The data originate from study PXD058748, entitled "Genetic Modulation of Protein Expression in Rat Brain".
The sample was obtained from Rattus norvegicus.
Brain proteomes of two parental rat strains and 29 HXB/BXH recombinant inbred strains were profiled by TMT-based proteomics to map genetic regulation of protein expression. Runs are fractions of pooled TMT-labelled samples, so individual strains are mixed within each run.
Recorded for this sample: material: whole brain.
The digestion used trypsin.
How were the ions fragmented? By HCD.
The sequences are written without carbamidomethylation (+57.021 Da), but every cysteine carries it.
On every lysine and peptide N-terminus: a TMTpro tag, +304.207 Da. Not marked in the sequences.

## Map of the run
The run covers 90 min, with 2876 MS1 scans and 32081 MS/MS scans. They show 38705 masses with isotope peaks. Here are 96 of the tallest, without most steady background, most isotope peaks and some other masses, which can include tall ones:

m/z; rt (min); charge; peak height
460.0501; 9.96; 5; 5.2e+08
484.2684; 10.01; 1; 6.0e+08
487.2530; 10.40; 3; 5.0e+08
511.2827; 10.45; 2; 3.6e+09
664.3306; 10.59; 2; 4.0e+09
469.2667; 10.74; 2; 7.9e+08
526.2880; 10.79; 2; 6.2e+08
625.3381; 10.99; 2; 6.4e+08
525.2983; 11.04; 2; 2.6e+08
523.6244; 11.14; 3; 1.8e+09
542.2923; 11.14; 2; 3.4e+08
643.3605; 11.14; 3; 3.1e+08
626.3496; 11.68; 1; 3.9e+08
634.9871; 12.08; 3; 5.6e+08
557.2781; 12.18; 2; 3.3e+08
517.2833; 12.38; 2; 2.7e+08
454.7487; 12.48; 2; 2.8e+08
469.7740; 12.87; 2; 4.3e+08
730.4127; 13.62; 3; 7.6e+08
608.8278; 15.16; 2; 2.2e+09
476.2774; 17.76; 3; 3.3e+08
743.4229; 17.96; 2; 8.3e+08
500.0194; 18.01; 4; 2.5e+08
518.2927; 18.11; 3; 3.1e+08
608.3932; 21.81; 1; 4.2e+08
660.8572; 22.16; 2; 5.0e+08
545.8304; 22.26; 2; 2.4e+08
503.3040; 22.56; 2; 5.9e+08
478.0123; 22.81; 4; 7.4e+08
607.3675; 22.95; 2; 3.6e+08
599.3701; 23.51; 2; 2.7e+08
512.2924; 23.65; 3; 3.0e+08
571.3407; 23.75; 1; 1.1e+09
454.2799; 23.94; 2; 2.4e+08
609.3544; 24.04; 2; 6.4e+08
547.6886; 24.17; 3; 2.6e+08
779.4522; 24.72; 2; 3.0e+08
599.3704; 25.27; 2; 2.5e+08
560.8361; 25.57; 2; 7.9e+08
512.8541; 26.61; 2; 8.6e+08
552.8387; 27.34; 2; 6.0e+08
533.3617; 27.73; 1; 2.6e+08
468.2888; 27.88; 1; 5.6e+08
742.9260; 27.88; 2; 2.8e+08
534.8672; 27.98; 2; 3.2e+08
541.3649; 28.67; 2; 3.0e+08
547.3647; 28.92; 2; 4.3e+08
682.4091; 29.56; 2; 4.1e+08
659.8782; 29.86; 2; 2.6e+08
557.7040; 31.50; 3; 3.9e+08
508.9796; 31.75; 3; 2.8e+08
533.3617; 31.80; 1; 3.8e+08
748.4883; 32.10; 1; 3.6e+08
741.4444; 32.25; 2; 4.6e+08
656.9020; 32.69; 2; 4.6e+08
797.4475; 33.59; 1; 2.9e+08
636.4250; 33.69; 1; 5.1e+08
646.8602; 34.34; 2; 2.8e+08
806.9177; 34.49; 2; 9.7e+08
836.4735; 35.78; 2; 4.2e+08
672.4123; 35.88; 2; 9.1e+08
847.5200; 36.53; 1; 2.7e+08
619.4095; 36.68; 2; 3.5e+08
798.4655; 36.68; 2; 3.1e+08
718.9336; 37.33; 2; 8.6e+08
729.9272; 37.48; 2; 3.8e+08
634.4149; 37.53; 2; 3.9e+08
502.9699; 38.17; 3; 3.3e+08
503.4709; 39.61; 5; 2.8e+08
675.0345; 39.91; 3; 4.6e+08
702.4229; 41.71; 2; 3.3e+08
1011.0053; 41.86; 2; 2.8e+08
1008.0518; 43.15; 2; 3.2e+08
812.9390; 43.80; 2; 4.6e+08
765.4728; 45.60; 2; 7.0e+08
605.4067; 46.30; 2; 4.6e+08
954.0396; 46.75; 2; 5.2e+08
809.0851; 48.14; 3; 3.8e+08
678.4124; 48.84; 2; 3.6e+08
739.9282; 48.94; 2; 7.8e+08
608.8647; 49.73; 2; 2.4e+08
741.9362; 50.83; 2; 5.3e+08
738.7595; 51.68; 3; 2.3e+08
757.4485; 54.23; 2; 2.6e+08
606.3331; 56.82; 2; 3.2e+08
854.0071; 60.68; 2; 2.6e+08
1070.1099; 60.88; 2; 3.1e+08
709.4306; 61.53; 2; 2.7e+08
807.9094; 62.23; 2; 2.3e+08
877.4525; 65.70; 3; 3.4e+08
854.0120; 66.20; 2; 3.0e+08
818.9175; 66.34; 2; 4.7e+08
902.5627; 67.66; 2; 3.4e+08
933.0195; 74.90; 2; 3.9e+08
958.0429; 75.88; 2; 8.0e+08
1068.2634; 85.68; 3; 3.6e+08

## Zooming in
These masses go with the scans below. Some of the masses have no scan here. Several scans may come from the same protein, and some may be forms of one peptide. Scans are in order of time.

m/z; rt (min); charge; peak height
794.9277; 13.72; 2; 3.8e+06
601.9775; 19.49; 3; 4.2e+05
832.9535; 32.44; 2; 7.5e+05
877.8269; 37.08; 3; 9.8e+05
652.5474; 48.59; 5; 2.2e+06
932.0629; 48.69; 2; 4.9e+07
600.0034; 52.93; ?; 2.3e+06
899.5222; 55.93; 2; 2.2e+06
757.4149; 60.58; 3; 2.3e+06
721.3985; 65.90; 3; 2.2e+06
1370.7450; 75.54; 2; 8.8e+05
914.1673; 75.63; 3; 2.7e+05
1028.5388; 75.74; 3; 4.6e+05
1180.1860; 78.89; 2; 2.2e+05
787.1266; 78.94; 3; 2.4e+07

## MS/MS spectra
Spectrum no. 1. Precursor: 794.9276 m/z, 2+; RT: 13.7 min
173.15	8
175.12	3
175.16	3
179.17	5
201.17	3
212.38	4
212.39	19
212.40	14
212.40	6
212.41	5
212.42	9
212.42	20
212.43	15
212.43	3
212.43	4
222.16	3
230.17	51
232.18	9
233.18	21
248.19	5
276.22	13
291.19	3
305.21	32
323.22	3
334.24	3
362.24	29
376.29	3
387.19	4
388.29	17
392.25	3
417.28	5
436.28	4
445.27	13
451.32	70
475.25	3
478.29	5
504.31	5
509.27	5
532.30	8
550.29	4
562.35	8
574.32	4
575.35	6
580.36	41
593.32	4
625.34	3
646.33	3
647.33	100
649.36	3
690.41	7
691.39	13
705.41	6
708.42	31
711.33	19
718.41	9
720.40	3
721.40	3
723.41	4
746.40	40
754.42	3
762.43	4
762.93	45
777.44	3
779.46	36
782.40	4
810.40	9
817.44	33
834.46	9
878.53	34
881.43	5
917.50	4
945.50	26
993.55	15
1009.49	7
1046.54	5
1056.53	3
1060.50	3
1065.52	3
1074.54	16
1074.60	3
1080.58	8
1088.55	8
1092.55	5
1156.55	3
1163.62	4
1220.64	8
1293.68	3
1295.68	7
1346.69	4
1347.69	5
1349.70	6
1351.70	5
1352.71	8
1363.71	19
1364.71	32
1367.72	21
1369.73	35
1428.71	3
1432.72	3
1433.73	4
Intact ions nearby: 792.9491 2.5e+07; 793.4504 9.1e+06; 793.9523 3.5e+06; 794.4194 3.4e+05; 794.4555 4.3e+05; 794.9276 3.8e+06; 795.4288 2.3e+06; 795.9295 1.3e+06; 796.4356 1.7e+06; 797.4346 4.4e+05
First choice: GM[Oxidation]SDVAQEK
Match confidence: confident, 99%
Also possible: none
From: Protein flightless-1 homolog (Flii, Q5RKI5)
Marked peaks: y1 at 451.32 | y2 at 580.36 | y3 at 708.42 | y4 at 779.46 | y5 at 878.53 | y6 at 993.55 | y7 at 1080.58 | b1 at 362.24 | b2 at 509.27 | b4 at 711.33 | b5 at 810.40 | b6 at 881.43 | b7 at 1009.49 | y2-H2O at 562.35 | y3-H2O at 690.41 | y3-NH3 at 691.39 | y4-NH3 at 762.43 | y8-CH4SO at 1163.62 | b2-CH4SO at 445.27 | b3-CH4SO at 532.30 | b4-CH4SO at 647.33 | b5-CH4SO at 746.40 | b6-CH4SO at 817.44 | b7-CH4SO at 945.50 | b8-CH4SO at 1074.54 | a1 at 334.24 | a5 at 782.40 | precursor-CH4SO++ at 762.93 | tag ion at 305.21

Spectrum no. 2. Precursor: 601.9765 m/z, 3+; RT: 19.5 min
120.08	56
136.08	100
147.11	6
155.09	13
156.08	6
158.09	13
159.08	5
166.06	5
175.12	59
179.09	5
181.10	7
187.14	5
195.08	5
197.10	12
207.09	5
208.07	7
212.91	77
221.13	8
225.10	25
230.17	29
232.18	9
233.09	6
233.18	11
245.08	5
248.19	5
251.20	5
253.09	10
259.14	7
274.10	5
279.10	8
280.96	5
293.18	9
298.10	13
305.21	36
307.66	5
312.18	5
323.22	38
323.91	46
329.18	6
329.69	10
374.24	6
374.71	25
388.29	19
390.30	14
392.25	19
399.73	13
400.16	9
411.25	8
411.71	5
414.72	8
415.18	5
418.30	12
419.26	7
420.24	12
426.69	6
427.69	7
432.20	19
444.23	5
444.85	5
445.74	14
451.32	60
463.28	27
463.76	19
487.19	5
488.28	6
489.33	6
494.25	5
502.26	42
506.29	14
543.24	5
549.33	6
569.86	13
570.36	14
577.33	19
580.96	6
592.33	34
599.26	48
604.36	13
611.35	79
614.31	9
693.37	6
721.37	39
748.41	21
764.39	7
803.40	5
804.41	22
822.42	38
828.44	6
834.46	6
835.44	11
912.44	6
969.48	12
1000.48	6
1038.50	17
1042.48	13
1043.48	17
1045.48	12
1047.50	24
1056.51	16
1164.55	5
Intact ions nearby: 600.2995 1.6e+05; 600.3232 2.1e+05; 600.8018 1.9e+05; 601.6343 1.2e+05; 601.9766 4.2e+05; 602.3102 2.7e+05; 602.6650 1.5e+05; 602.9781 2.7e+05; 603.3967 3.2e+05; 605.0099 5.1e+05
First choice: SAEETFSHCK
Match confidence: confident, 99%
Also possible: none
From: Protein arginine N-methyltransferase 3 (Prmt3, O70467)
Marked peaks: y1 at 451.32 | y2 at 611.35 | y3 at 748.41 | y3++ at 374.71 | y4 at 835.44 | b1 at 392.25 | b2 at 463.28 | b3 at 592.33 | b4 at 721.37 | b5 at 822.42 | b6 at 969.48 | b7 at 1056.51 | b5-H2O at 804.41 | b7-H2O at 1038.50 | a4 at 693.37 | Imm-F at 120.08 | tag ion at 305.21

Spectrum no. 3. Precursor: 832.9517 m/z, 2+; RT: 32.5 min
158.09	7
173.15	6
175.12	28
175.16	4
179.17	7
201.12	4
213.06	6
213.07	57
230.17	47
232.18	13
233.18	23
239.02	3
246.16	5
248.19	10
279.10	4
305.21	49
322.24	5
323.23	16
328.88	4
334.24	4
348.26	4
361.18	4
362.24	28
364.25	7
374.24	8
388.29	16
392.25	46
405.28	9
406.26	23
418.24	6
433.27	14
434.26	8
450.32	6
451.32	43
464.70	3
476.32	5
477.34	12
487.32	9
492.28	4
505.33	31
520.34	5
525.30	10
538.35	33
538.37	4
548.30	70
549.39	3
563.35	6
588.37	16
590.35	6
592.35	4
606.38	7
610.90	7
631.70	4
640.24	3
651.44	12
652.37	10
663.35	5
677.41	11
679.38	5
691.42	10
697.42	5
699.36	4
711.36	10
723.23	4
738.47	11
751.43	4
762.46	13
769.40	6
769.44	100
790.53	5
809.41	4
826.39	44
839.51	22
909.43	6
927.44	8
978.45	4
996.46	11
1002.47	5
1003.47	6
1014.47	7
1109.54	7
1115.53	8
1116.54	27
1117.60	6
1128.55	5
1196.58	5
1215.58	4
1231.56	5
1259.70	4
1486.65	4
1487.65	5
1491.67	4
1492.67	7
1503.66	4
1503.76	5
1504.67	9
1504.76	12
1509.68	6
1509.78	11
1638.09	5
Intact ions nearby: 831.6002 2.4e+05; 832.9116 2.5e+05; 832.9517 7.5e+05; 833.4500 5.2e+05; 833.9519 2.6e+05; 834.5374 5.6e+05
First choice: GADYDTSLSK
Match confidence: confident, 99%
Also possible: none
From: E1A-binding protein p400 (Ep400, A0A0G2JU09)
Marked peaks: y1 at 451.32 | y2 at 538.35 | y3 at 651.44 | y4 at 738.47 | y5 at 839.51 | y7 at 1117.60 | b1 at 362.24 | b2 at 433.27 | b3 at 548.30 | b4 at 711.36 | b5 at 826.39 | b6 at 927.44 | b7 at 1014.47 | y2-H2O at 520.34 | b6-H2O at 909.43 | b7-H2O at 996.46 | b8-H2O at 1109.54 | b9-H2O at 1196.58 | a1 at 334.24 | a2 at 405.28 | tag ion at 305.21

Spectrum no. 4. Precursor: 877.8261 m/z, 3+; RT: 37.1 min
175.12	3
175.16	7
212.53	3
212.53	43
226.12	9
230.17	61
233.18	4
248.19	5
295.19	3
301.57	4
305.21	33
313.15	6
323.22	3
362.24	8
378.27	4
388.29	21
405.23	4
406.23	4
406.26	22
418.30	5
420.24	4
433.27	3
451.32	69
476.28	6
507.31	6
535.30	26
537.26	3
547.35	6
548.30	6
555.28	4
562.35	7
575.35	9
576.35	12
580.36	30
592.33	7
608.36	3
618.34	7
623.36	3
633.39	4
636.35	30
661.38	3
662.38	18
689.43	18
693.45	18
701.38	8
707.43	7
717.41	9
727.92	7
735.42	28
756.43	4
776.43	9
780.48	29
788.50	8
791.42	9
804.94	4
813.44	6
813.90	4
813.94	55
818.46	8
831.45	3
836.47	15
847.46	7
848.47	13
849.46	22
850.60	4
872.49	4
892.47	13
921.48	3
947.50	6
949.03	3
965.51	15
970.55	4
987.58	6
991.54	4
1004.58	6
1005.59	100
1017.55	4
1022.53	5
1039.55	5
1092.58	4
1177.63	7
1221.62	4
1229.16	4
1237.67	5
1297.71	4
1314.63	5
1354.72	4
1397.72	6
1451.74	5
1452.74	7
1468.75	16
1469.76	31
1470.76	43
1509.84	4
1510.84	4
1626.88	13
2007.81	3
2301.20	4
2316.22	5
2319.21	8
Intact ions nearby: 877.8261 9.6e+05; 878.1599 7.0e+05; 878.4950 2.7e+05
First choice: TETVTEGKGDPQSLEK
Match confidence: confident, 99%
Also possible: none
From: G protein-regulated inducer of neurite outgrowth 1 (Gprin1, A0A8I6AJM0)
Marked peaks: y1 at 451.32 | y2 at 580.36 | y3 at 693.45 | y4 at 780.48 | y6 at 1005.59 | y8 at 1177.63 | y12++ at 949.03 | b1 at 406.26 | b2 at 535.30 | b3 at 636.35 | b4 at 735.42 | b5 at 836.47 | b6 at 965.51 | b7 at 1022.53 | b8++ at 727.92 | b9++ at 756.43 | b10 at 1626.88 | b10++ at 813.94 | y2-H2O at 562.35 | y6-H2O at 987.58 | b3-H2O at 618.34 | b4-H2O at 717.41 | b5-H2O at 818.46 | b6-H2O at 947.50 | b10-H2O++ at 804.94 | b14-H2O++ at 1017.55 | a1 at 378.27 | a2 at 507.31 | a3 at 608.36 | a4 at 707.43 | internal PQ at 226.12 | internal PQS at 313.15 | internal GKG at 547.35 | internal PQSLE at 555.28 | internal GKGD at 662.38 | tag ion at 305.21

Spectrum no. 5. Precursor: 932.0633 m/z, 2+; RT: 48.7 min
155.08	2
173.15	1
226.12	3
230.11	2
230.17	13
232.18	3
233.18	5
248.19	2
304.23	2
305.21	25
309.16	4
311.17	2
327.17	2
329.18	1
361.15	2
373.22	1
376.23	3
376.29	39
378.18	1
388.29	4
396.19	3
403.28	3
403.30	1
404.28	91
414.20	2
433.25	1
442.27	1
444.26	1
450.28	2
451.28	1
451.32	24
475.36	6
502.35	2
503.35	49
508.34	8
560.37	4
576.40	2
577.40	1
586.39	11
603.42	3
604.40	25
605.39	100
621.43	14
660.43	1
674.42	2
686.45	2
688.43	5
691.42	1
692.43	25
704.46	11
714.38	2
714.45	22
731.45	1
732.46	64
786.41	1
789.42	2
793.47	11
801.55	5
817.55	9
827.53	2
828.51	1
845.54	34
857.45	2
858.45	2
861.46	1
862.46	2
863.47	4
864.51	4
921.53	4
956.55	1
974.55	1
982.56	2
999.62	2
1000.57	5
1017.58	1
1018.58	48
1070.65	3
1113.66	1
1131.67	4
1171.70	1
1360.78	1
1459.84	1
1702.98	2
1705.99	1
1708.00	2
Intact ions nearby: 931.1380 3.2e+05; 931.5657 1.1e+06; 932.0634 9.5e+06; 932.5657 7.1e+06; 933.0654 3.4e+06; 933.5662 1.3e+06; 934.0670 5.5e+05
First choice: VVTQLPGATSPGK
Match confidence: confident, 99%
Also possible: none
From: G protein-regulated inducer of neurite outgrowth 1 (Gprin1, A0A8I6AJM0)
Marked peaks: y1 at 451.32 | y2 at 508.34 | y3 at 605.39 | y4 at 692.43 | y5 at 793.47 | y6 at 864.51 | y7 at 921.53 | y8 at 1018.58 | y9 at 1131.67 | y11 at 1360.78 | y12 at 1459.84 | b1 at 404.28 | b2 at 503.35 | b3 at 604.40 | b4 at 732.46 | b5 at 845.54 | b7 at 999.62 | b8 at 1070.65 | b9 at 1171.70 | y4-H2O at 674.42 | y8-H2O at 1000.57 | y9-H2O at 1113.66 | b3-H2O at 586.39 | b4-H2O at 714.45 | b5-H2O at 827.53 | b5-NH3 at 828.51 | a1 at 376.29 | a2 at 475.36 | a3 at 576.40 | a4 at 704.46 | a5 at 817.55 | internal PG at 155.08 | internal PGA at 226.12 | internal TQ at 230.11 | internal VTQ-H2O at 311.17 | internal PGAT at 327.17 | internal VTQ at 329.18 | internal PGATS at 414.20 | internal VTQL at 442.27 | tag ion at 305.21

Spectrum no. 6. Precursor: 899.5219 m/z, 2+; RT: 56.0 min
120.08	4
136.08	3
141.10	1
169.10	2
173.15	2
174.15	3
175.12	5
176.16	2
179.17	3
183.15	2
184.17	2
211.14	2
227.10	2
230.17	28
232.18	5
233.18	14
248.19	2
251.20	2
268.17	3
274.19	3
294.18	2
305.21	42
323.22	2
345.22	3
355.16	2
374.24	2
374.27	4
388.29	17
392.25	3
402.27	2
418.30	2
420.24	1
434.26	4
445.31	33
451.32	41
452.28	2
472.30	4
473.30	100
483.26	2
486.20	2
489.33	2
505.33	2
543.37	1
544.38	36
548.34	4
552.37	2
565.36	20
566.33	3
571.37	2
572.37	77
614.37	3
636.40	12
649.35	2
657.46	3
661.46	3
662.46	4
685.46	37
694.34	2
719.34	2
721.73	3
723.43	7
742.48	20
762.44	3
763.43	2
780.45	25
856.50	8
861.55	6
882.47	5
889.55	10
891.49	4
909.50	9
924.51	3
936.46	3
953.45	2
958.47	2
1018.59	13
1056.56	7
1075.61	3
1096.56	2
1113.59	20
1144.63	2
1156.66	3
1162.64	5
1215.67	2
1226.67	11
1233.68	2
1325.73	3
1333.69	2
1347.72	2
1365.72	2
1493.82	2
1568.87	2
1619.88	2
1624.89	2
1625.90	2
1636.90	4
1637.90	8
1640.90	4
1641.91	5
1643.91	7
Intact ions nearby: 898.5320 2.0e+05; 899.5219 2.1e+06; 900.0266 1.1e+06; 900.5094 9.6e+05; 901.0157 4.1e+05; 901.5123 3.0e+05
First choice: PAVLGFEGSANK
Match confidence: confident, 99%
Also possible: none
From: tRNA N6-adenosine threonylcarbamoyltransferase (Osgep, Q9WVS2)
Marked peaks: y1 at 451.32 | y2 at 565.36 | y3 at 636.40 | y4 at 723.43 | y5 at 780.45 | y6 at 909.50 | y7 at 1056.56 | y8 at 1113.59 | y9 at 1226.67 | y10 at 1325.73 | b1 at 402.27 | b2 at 473.30 | b3 at 572.37 | b4 at 685.46 | b5 at 742.48 | b6 at 889.55 | b7 at 1018.59 | b8 at 1075.61 | b9 at 1162.64 | b10 at 1233.68 | b11 at 1347.72 | y2-NH3 at 548.34 | y5-H2O at 762.44 | y5-NH3 at 763.43 | y6-H2O at 891.49 | y8-NH3 at 1096.56 | b9-H2O at 1144.63 | b10-H2O at 1215.67 | a1 at 374.27 | a2 at 445.31 | a3 at 544.38 | a4 at 657.46 | a6 at 861.55 | Imm-F at 120.08 | tag ion at 305.21

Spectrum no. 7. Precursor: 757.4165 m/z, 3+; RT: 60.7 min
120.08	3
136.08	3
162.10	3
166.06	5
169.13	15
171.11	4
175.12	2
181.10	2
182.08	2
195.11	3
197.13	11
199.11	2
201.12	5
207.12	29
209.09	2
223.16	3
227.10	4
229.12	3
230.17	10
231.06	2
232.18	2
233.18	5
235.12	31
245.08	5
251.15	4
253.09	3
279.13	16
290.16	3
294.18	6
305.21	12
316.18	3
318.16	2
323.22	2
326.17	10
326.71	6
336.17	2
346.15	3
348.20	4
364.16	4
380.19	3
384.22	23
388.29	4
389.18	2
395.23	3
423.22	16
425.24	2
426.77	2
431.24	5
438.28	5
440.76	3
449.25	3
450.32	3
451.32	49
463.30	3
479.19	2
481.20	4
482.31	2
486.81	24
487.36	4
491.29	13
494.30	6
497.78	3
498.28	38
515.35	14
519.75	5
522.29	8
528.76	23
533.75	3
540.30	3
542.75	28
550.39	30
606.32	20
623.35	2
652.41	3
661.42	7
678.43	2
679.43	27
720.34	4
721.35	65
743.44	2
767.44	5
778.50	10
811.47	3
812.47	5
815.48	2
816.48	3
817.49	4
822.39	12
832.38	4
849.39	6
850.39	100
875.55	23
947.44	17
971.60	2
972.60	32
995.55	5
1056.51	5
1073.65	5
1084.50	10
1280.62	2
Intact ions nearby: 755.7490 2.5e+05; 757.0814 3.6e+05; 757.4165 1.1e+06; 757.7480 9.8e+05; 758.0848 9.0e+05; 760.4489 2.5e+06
First choice: WDDEPHITPPVEVK
Match confidence: confident, 99%
Also possible: none
From: Zinc finger protein 638 (Zfp638, A0ABK0LYF2)
Marked peaks: y1 at 451.32 | y2 at 550.39 | y3 at 679.43 | y4 at 778.50 | y5 at 875.55 | y5++ at 438.28 | y6 at 972.60 | y6++ at 486.81 | y7 at 1073.65 | b1 at 491.29 | b2 at 606.32 | b3 at 721.35 | b4 at 850.39 | b5 at 947.44 | b6 at 1084.50 | b6++ at 542.75 | y3-H2O at 661.42 | b4-H2O at 832.38 | b6-H2O++ at 533.75 | b8-H2O at 1280.62 | a1 at 463.30 | a4 at 822.39 | a6 at 1056.51 | internal PV-CO at 169.13 | internal TP-CO at 171.11 | internal TP-H2O at 181.10 | internal PP at 195.11 | internal PV at 197.13 | internal TP at 199.11 | internal VE-CO at 201.12 | internal PH-CO at 207.12 | internal EP-H2O at 209.09 | internal HI-CO at 223.16 | internal EP at 227.10 | internal VE at 229.12 | internal DD at 231.06 | internal PH at 235.12 | internal DE at 245.08 | internal HI at 251.15 | internal PPV at 294.18 | internal PVE at 326.17 | internal EPH-H2O at 346.15 | internal PHI at 348.20 | internal EPH at 364.16 | internal TPPV at 395.23 | internal PPVE at 423.22 | internal PVEV at 425.24 | internal PHIT at 449.25 | internal DEPH at 479.19 | internal PPVEV at 522.29 | tag ion at 305.21

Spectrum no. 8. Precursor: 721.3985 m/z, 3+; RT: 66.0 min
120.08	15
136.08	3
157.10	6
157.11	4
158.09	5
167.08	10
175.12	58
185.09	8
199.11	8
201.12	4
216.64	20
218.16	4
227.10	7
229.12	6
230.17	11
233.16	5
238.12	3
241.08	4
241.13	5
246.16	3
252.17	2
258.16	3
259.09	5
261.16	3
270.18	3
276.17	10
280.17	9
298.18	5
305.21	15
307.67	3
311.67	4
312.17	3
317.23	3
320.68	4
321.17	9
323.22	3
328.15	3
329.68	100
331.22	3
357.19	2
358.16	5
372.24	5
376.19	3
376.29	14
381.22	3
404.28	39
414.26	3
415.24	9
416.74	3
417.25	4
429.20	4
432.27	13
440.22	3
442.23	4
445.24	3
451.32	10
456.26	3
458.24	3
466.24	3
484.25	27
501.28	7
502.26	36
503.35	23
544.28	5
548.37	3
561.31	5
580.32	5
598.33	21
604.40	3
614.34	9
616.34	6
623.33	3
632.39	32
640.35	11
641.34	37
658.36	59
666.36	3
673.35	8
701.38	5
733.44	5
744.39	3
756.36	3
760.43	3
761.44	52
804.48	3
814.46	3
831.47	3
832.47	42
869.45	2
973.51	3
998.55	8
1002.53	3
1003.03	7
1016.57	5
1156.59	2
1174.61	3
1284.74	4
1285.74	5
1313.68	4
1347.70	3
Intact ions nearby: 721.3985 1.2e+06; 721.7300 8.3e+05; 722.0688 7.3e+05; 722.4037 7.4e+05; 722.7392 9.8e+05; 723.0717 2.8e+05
First choice: VVEEAPSIFLDPETRR
Match confidence: confident, 99%
Also possible: none
From: Propionyl-CoA carboxylase alpha chain, mitochondrial (Pcca, P14882)
Marked peaks: y1 at 175.12 | y2 at 331.22 | y3 at 432.27 | y3++ at 216.64 | y4 at 561.31 | y5 at 658.36 | y5++ at 329.68 | y12++ at 701.38 | b1 at 404.28 | b2 at 503.35 | b3 at 632.39 | b4 at 761.44 | b5 at 832.47 | b7 at 1016.57 | y1-H2O at 157.11 | y1-NH3 at 158.09 | y3-H2O at 414.26 | y3-NH3 at 415.24 | y4-NH3 at 544.28 | y5-H2O at 640.35 | y5-NH3 at 641.34 | y5-H2O++ at 320.68 | y5-NH3++ at 321.17 | y6-NH3 at 756.36 | y7-NH3 at 869.45 | y11-NH3 at 1313.68 | b5-H2O at 814.46 | b7-H2O at 998.55 | a1 at 376.29 | a3 at 604.40 | a4 at 733.44 | a5 at 804.48 | internal PS-CO at 157.10 | internal PS-H2O at 167.08 | internal PS at 185.09 | internal PE-CO at 199.11 | internal SI at 201.12 | internal PE at 227.10 | internal VE at 229.12 | internal IF-CO at 233.16 | internal EE-H2O at 241.08 | internal TR at 258.16 | internal EE at 259.09 | internal IF at 261.16 | internal PSI-H2O at 280.17 | internal PSI at 298.18 | internal PET at 328.15 | internal VEE at 358.16 | internal FLD at 376.19 | internal VEEA at 429.20 | internal PSIF at 445.24 | internal PETR at 484.25 | internal PSIFLD at 673.35 | Imm-F at 120.08 | tag ion at 305.21

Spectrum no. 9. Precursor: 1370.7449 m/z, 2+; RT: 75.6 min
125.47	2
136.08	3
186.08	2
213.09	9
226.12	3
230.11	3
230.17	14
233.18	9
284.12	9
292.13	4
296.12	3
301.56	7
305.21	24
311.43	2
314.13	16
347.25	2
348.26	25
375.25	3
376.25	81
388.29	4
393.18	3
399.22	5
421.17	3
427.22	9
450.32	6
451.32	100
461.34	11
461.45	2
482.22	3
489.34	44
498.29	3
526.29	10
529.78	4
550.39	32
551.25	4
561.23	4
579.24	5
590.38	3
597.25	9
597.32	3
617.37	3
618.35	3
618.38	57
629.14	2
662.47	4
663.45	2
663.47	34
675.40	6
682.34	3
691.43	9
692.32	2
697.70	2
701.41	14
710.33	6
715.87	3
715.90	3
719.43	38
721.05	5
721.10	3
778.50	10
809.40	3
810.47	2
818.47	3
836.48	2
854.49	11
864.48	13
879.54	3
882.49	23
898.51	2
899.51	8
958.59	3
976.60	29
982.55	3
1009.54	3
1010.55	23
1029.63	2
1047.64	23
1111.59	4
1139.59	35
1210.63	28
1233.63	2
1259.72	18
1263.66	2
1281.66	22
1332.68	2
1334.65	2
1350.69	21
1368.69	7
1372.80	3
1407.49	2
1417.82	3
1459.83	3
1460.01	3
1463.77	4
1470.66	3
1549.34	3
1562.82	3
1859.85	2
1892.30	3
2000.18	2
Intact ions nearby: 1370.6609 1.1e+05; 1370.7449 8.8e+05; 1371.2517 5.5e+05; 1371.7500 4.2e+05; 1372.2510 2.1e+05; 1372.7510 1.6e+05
First choice: AIETYQEAASLPDAPTDLVK
Match confidence: confident, 99%
Also possible: none
From: Aspartate-beta-hydroxylase (Asph, A0ABK0M848)
Marked peaks: y1 at 451.32 | y2 at 550.39 | y3 at 663.47 | y4 at 778.50 | y5 at 879.54 | y6 at 976.60 | y7 at 1047.64 | y9 at 1259.72 | y10 at 1372.80 | y11 at 1459.83 | b1 at 376.25 | b2 at 489.34 | b3 at 618.38 | b4 at 719.43 | b5 at 882.49 | b6 at 1010.55 | b7 at 1139.59 | b8 at 1210.63 | b9 at 1281.66 | b10 at 1368.69 | y6-H2O at 958.59 | y7-H2O at 1029.63 | b4-H2O at 701.41 | b5-H2O at 864.48 | b9-H2O at 1263.66 | b10-H2O at 1350.69 | b11-H2O at 1463.77 | a1 at 348.26 | a2 at 461.34 | a3 at 590.38 | a4 at 691.43 | a5 at 854.49 | a6 at 982.55 | a7 at 1111.59 | internal PD at 213.09 | internal AAS at 230.11 | internal PDA at 284.12 | internal YQ at 292.13 | internal PTD-H2O at 296.12 | internal PTD at 314.13 | internal TYQ at 393.18 | internal YQE at 421.17 | internal PTDL at 427.22 | internal PDAPT at 482.22 | internal PTDLV at 526.29 | internal PDAPTD at 597.25 | Imm-Y at 136.08 | tag ion at 305.21

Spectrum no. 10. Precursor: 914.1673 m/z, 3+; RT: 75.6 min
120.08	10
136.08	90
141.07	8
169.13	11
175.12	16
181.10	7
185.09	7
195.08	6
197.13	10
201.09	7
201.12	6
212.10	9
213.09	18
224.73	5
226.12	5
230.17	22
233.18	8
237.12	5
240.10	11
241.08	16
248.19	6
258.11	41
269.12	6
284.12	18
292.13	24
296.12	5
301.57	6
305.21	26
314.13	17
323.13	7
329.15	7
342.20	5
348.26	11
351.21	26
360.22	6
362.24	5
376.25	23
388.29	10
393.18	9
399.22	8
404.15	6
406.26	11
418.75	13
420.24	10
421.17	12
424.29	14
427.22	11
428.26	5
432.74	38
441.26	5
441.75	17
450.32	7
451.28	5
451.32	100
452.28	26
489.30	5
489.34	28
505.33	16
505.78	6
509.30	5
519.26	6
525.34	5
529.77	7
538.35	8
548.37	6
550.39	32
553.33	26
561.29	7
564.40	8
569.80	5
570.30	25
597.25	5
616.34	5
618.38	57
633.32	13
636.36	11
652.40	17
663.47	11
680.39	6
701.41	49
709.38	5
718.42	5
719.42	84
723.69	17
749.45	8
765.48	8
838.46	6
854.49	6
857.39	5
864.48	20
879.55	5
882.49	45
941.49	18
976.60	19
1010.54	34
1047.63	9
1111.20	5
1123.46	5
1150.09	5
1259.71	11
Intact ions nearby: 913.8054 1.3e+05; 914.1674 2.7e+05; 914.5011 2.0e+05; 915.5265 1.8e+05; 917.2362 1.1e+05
Same neutral mass as scan 9, in a different charge state and at about the same time. The peaks in common include scan 9's b6, y1, y2, y3, y5, y6, y7 and y9.
First choice: AIETYQEAASLPDAPTDLVK
Match confidence: confident, 99%
Also possible: none
From: Aspartate-beta-hydroxylase (Asph, A0ABK0M848)
Marked peaks: y1 at 451.32 | y2 at 550.39 | y3 at 663.47 | y5 at 879.55 | y6 at 976.60 | y7 at 1047.63 | y9 at 1259.71 | b1 at 376.25 | b2 at 489.34 | b3 at 618.38 | b4 at 719.42 | b5 at 882.49 | b6 at 1010.54 | b4-H2O at 701.41 | b5-H2O at 864.48 | a1 at 348.26 | a5 at 854.49 | internal PD-CO at 185.09 | internal EA at 201.09 | internal SL at 201.12 | internal PD at 213.09 | internal QE-H2O at 240.10 | internal QE at 258.11 | internal PDA at 284.12 | internal YQ at 292.13 | internal PTD-H2O at 296.12 | internal PTD at 314.13 | internal QEA at 329.15 | internal TYQ at 393.18 | internal YQE at 421.17 | internal PTDL at 427.22 | internal PDAPTD at 597.25 | Imm-Y at 136.08 | tag ion at 305.21

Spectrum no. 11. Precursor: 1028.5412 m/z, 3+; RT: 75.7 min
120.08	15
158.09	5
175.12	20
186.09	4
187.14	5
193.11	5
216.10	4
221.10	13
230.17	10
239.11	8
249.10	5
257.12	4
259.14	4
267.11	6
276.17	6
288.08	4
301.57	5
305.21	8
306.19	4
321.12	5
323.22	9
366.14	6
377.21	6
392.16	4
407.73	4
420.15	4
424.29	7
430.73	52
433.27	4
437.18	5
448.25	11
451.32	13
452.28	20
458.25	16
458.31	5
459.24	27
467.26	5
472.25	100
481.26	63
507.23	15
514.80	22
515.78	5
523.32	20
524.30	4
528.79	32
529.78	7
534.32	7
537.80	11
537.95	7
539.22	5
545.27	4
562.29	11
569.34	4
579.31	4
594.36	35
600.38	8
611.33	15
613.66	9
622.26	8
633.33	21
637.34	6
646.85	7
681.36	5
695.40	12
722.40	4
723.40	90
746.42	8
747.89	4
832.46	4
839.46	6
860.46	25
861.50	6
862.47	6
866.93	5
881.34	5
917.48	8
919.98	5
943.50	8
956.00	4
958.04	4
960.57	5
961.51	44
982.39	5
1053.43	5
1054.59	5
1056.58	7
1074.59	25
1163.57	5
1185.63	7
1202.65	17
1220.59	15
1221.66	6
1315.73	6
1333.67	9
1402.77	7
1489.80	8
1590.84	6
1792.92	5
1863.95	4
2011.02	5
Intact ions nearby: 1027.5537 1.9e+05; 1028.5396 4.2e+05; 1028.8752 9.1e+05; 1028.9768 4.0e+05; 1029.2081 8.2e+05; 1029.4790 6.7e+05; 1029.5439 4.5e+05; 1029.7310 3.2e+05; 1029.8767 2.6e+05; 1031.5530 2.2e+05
First choice: FAAEHTIFASNTSSLQITNIANATTR
Match confidence: fairly confident, 90%
Also possible: FAAEHTIFASNTSSLQTINIANATTR (doubtful, 10%)
From: Hydroxyacyl-coenzyme A dehydrogenase, mitochondrial (Hadh, Q9WVK7)
Marked peaks (top candidate): y1 at 175.12 | y2 at 276.17 | y3 at 377.21 | y4 at 448.25 | y5 at 562.29 | y6 at 633.33 | y7 at 746.42 | y11 at 1202.65 | y12 at 1315.73 | y13 at 1402.77 | y14 at 1489.80 | y15 at 1590.84 | b1 at 452.28 | b2 at 523.32 | b3 at 594.36 | b4 at 723.40 | b5 at 860.46 | b5++ at 430.73 | b6 at 961.51 | b6++ at 481.26 | b7 at 1074.59 | b7++ at 537.80 | b8 at 1221.66 | b8++ at 611.33 | b9++ at 646.85 | y1-NH3 at 158.09 | y2-NH3 at 259.14 | y5-NH3 at 545.27 | y11-NH3 at 1185.63 | b6-H2O at 943.50 | b6-H2O++ at 472.25 | b7-H2O at 1056.58 | b7-H2O++ at 528.79 | b10-H2O++ at 681.36 | b15-H2O at 1863.95 | a1 at 424.29 | a4 at 695.40 | a5 at 832.46 | internal AN at 186.09 | internal NT at 216.10 | internal HT-H2O at 221.10 | internal HT at 239.11 | internal EH-H2O at 249.10 | internal ANA at 257.12 | internal EH at 267.11 | Imm-F at 120.08 | tag ion at 305.21

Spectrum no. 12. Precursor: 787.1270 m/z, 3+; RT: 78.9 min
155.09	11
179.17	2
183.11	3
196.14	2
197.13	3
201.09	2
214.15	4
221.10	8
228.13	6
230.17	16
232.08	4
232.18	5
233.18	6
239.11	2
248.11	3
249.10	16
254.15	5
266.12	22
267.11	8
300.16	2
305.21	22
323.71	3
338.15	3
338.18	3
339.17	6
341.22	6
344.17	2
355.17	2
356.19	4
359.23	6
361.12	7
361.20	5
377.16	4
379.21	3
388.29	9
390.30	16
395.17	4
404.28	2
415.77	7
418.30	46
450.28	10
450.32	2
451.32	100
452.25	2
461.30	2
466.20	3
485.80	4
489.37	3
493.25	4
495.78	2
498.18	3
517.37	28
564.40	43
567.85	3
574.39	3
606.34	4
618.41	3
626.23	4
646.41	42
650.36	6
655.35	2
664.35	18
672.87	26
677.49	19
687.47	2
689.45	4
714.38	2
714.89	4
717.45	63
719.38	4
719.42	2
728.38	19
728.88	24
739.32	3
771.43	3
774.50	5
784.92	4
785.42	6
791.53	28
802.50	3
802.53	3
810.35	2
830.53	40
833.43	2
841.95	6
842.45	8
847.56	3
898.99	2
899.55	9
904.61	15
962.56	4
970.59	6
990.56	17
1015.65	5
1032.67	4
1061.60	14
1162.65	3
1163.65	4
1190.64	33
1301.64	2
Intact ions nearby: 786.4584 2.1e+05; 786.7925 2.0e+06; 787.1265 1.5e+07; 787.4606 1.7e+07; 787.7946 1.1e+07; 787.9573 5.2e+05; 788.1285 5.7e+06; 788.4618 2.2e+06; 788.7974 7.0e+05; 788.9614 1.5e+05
First choice: LVEALCAEHQINLIK
Match confidence: confident, 99%
Also possible: none
From: 40S ribosomal protein S12 (Rps12l1, D3ZHB3)
Marked peaks: y1 at 451.32 | y2 at 564.40 | y3 at 677.49 | y4 at 791.53 | y5 at 904.61 | y6 at 1032.67 | b1 at 418.30 | b2 at 517.37 | b3 at 646.41 | b4 at 717.45 | b5 at 830.53 | b6 at 990.56 | b7 at 1061.60 | b8 at 1190.64 | b9++ at 664.35 | b10++ at 728.38 | b11++ at 784.92 | b12++ at 841.95 | y4-NH3 at 774.50 | y6-NH3 at 1015.65 | b9-H2O++ at 655.35 | b10-H2O++ at 719.38 | b12-NH3++ at 833.43 | a1 at 390.30 | a2 at 489.37 | a3 at 618.41 | a4 at 689.45 | a5 at 802.53 | a6 at 962.56 | a8 at 1162.65 | internal EA at 201.09 | internal IN at 228.13 | internal CA at 232.08 | internal EH-CO at 239.11 | internal EH-H2O at 249.10 | internal HQ at 266.12 | internal EH at 267.11 | internal VEA at 300.16 | internal AEH at 338.15 | internal INL at 341.22 | internal QIN at 356.19 | internal CAE at 361.12 | internal EHQ-H2O at 377.16 | internal HQI at 379.21 | internal EHQ at 395.17 | internal AEHQ at 466.20 | internal HQIN at 493.25 | internal CAEH at 498.18 | tag ion at 305.21 | b10++ isotope at 728.88 | b11++ isotope at 785.42 | b12++ isotope at 842.45 | a8 isotope at 1163.65

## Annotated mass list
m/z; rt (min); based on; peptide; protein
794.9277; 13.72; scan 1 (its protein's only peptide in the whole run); GM[Oxidation]SDVAQEK; Flii (rests on one peptide)
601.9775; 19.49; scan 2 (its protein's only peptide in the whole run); SAEETFSHCK; Prmt3 (rests on one peptide)
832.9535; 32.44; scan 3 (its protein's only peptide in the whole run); GADYDTSLSK; Ep400 (rests on one peptide)
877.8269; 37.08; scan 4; TETVTEGKGDPQSLEK; Gprin1
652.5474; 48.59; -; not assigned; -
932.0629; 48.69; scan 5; VVTQLPGATSPGK; Gprin1
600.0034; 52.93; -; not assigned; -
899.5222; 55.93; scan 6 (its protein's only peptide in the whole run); PAVLGFEGSANK; Osgep (rests on one peptide)
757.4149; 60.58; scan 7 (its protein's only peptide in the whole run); WDDEPHITPPVEVK; Zfp638 (rests on one peptide)
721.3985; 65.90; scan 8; VVEEAPSIFLDPETRR; Pcca
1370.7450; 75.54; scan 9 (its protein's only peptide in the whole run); AIETYQEAASLPDAPTDLVK; Asph (rests on one peptide)
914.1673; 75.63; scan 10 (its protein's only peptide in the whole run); AIETYQEAASLPDAPTDLVK; Asph (rests on one peptide)
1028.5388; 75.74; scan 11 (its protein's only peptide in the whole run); FAAEHTIFASNTSSLQITNIANATTR; Hadh (rests on one peptide)
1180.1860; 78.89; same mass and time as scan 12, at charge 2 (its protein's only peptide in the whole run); LVEALCAEHQINLIK; Rps12l1 (rests on one peptide)
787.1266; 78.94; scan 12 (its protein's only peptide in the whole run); LVEALCAEHQINLIK; Rps12l1 (rests on one peptide)

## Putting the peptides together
- Scans 4 and 5: 2 peptides of G protein-regulated inducer of neurite outgrowth 1 (Gprin1, A0A8I6AJM0). These scans cover residues 438-453 and 549-561 of its 914 residues.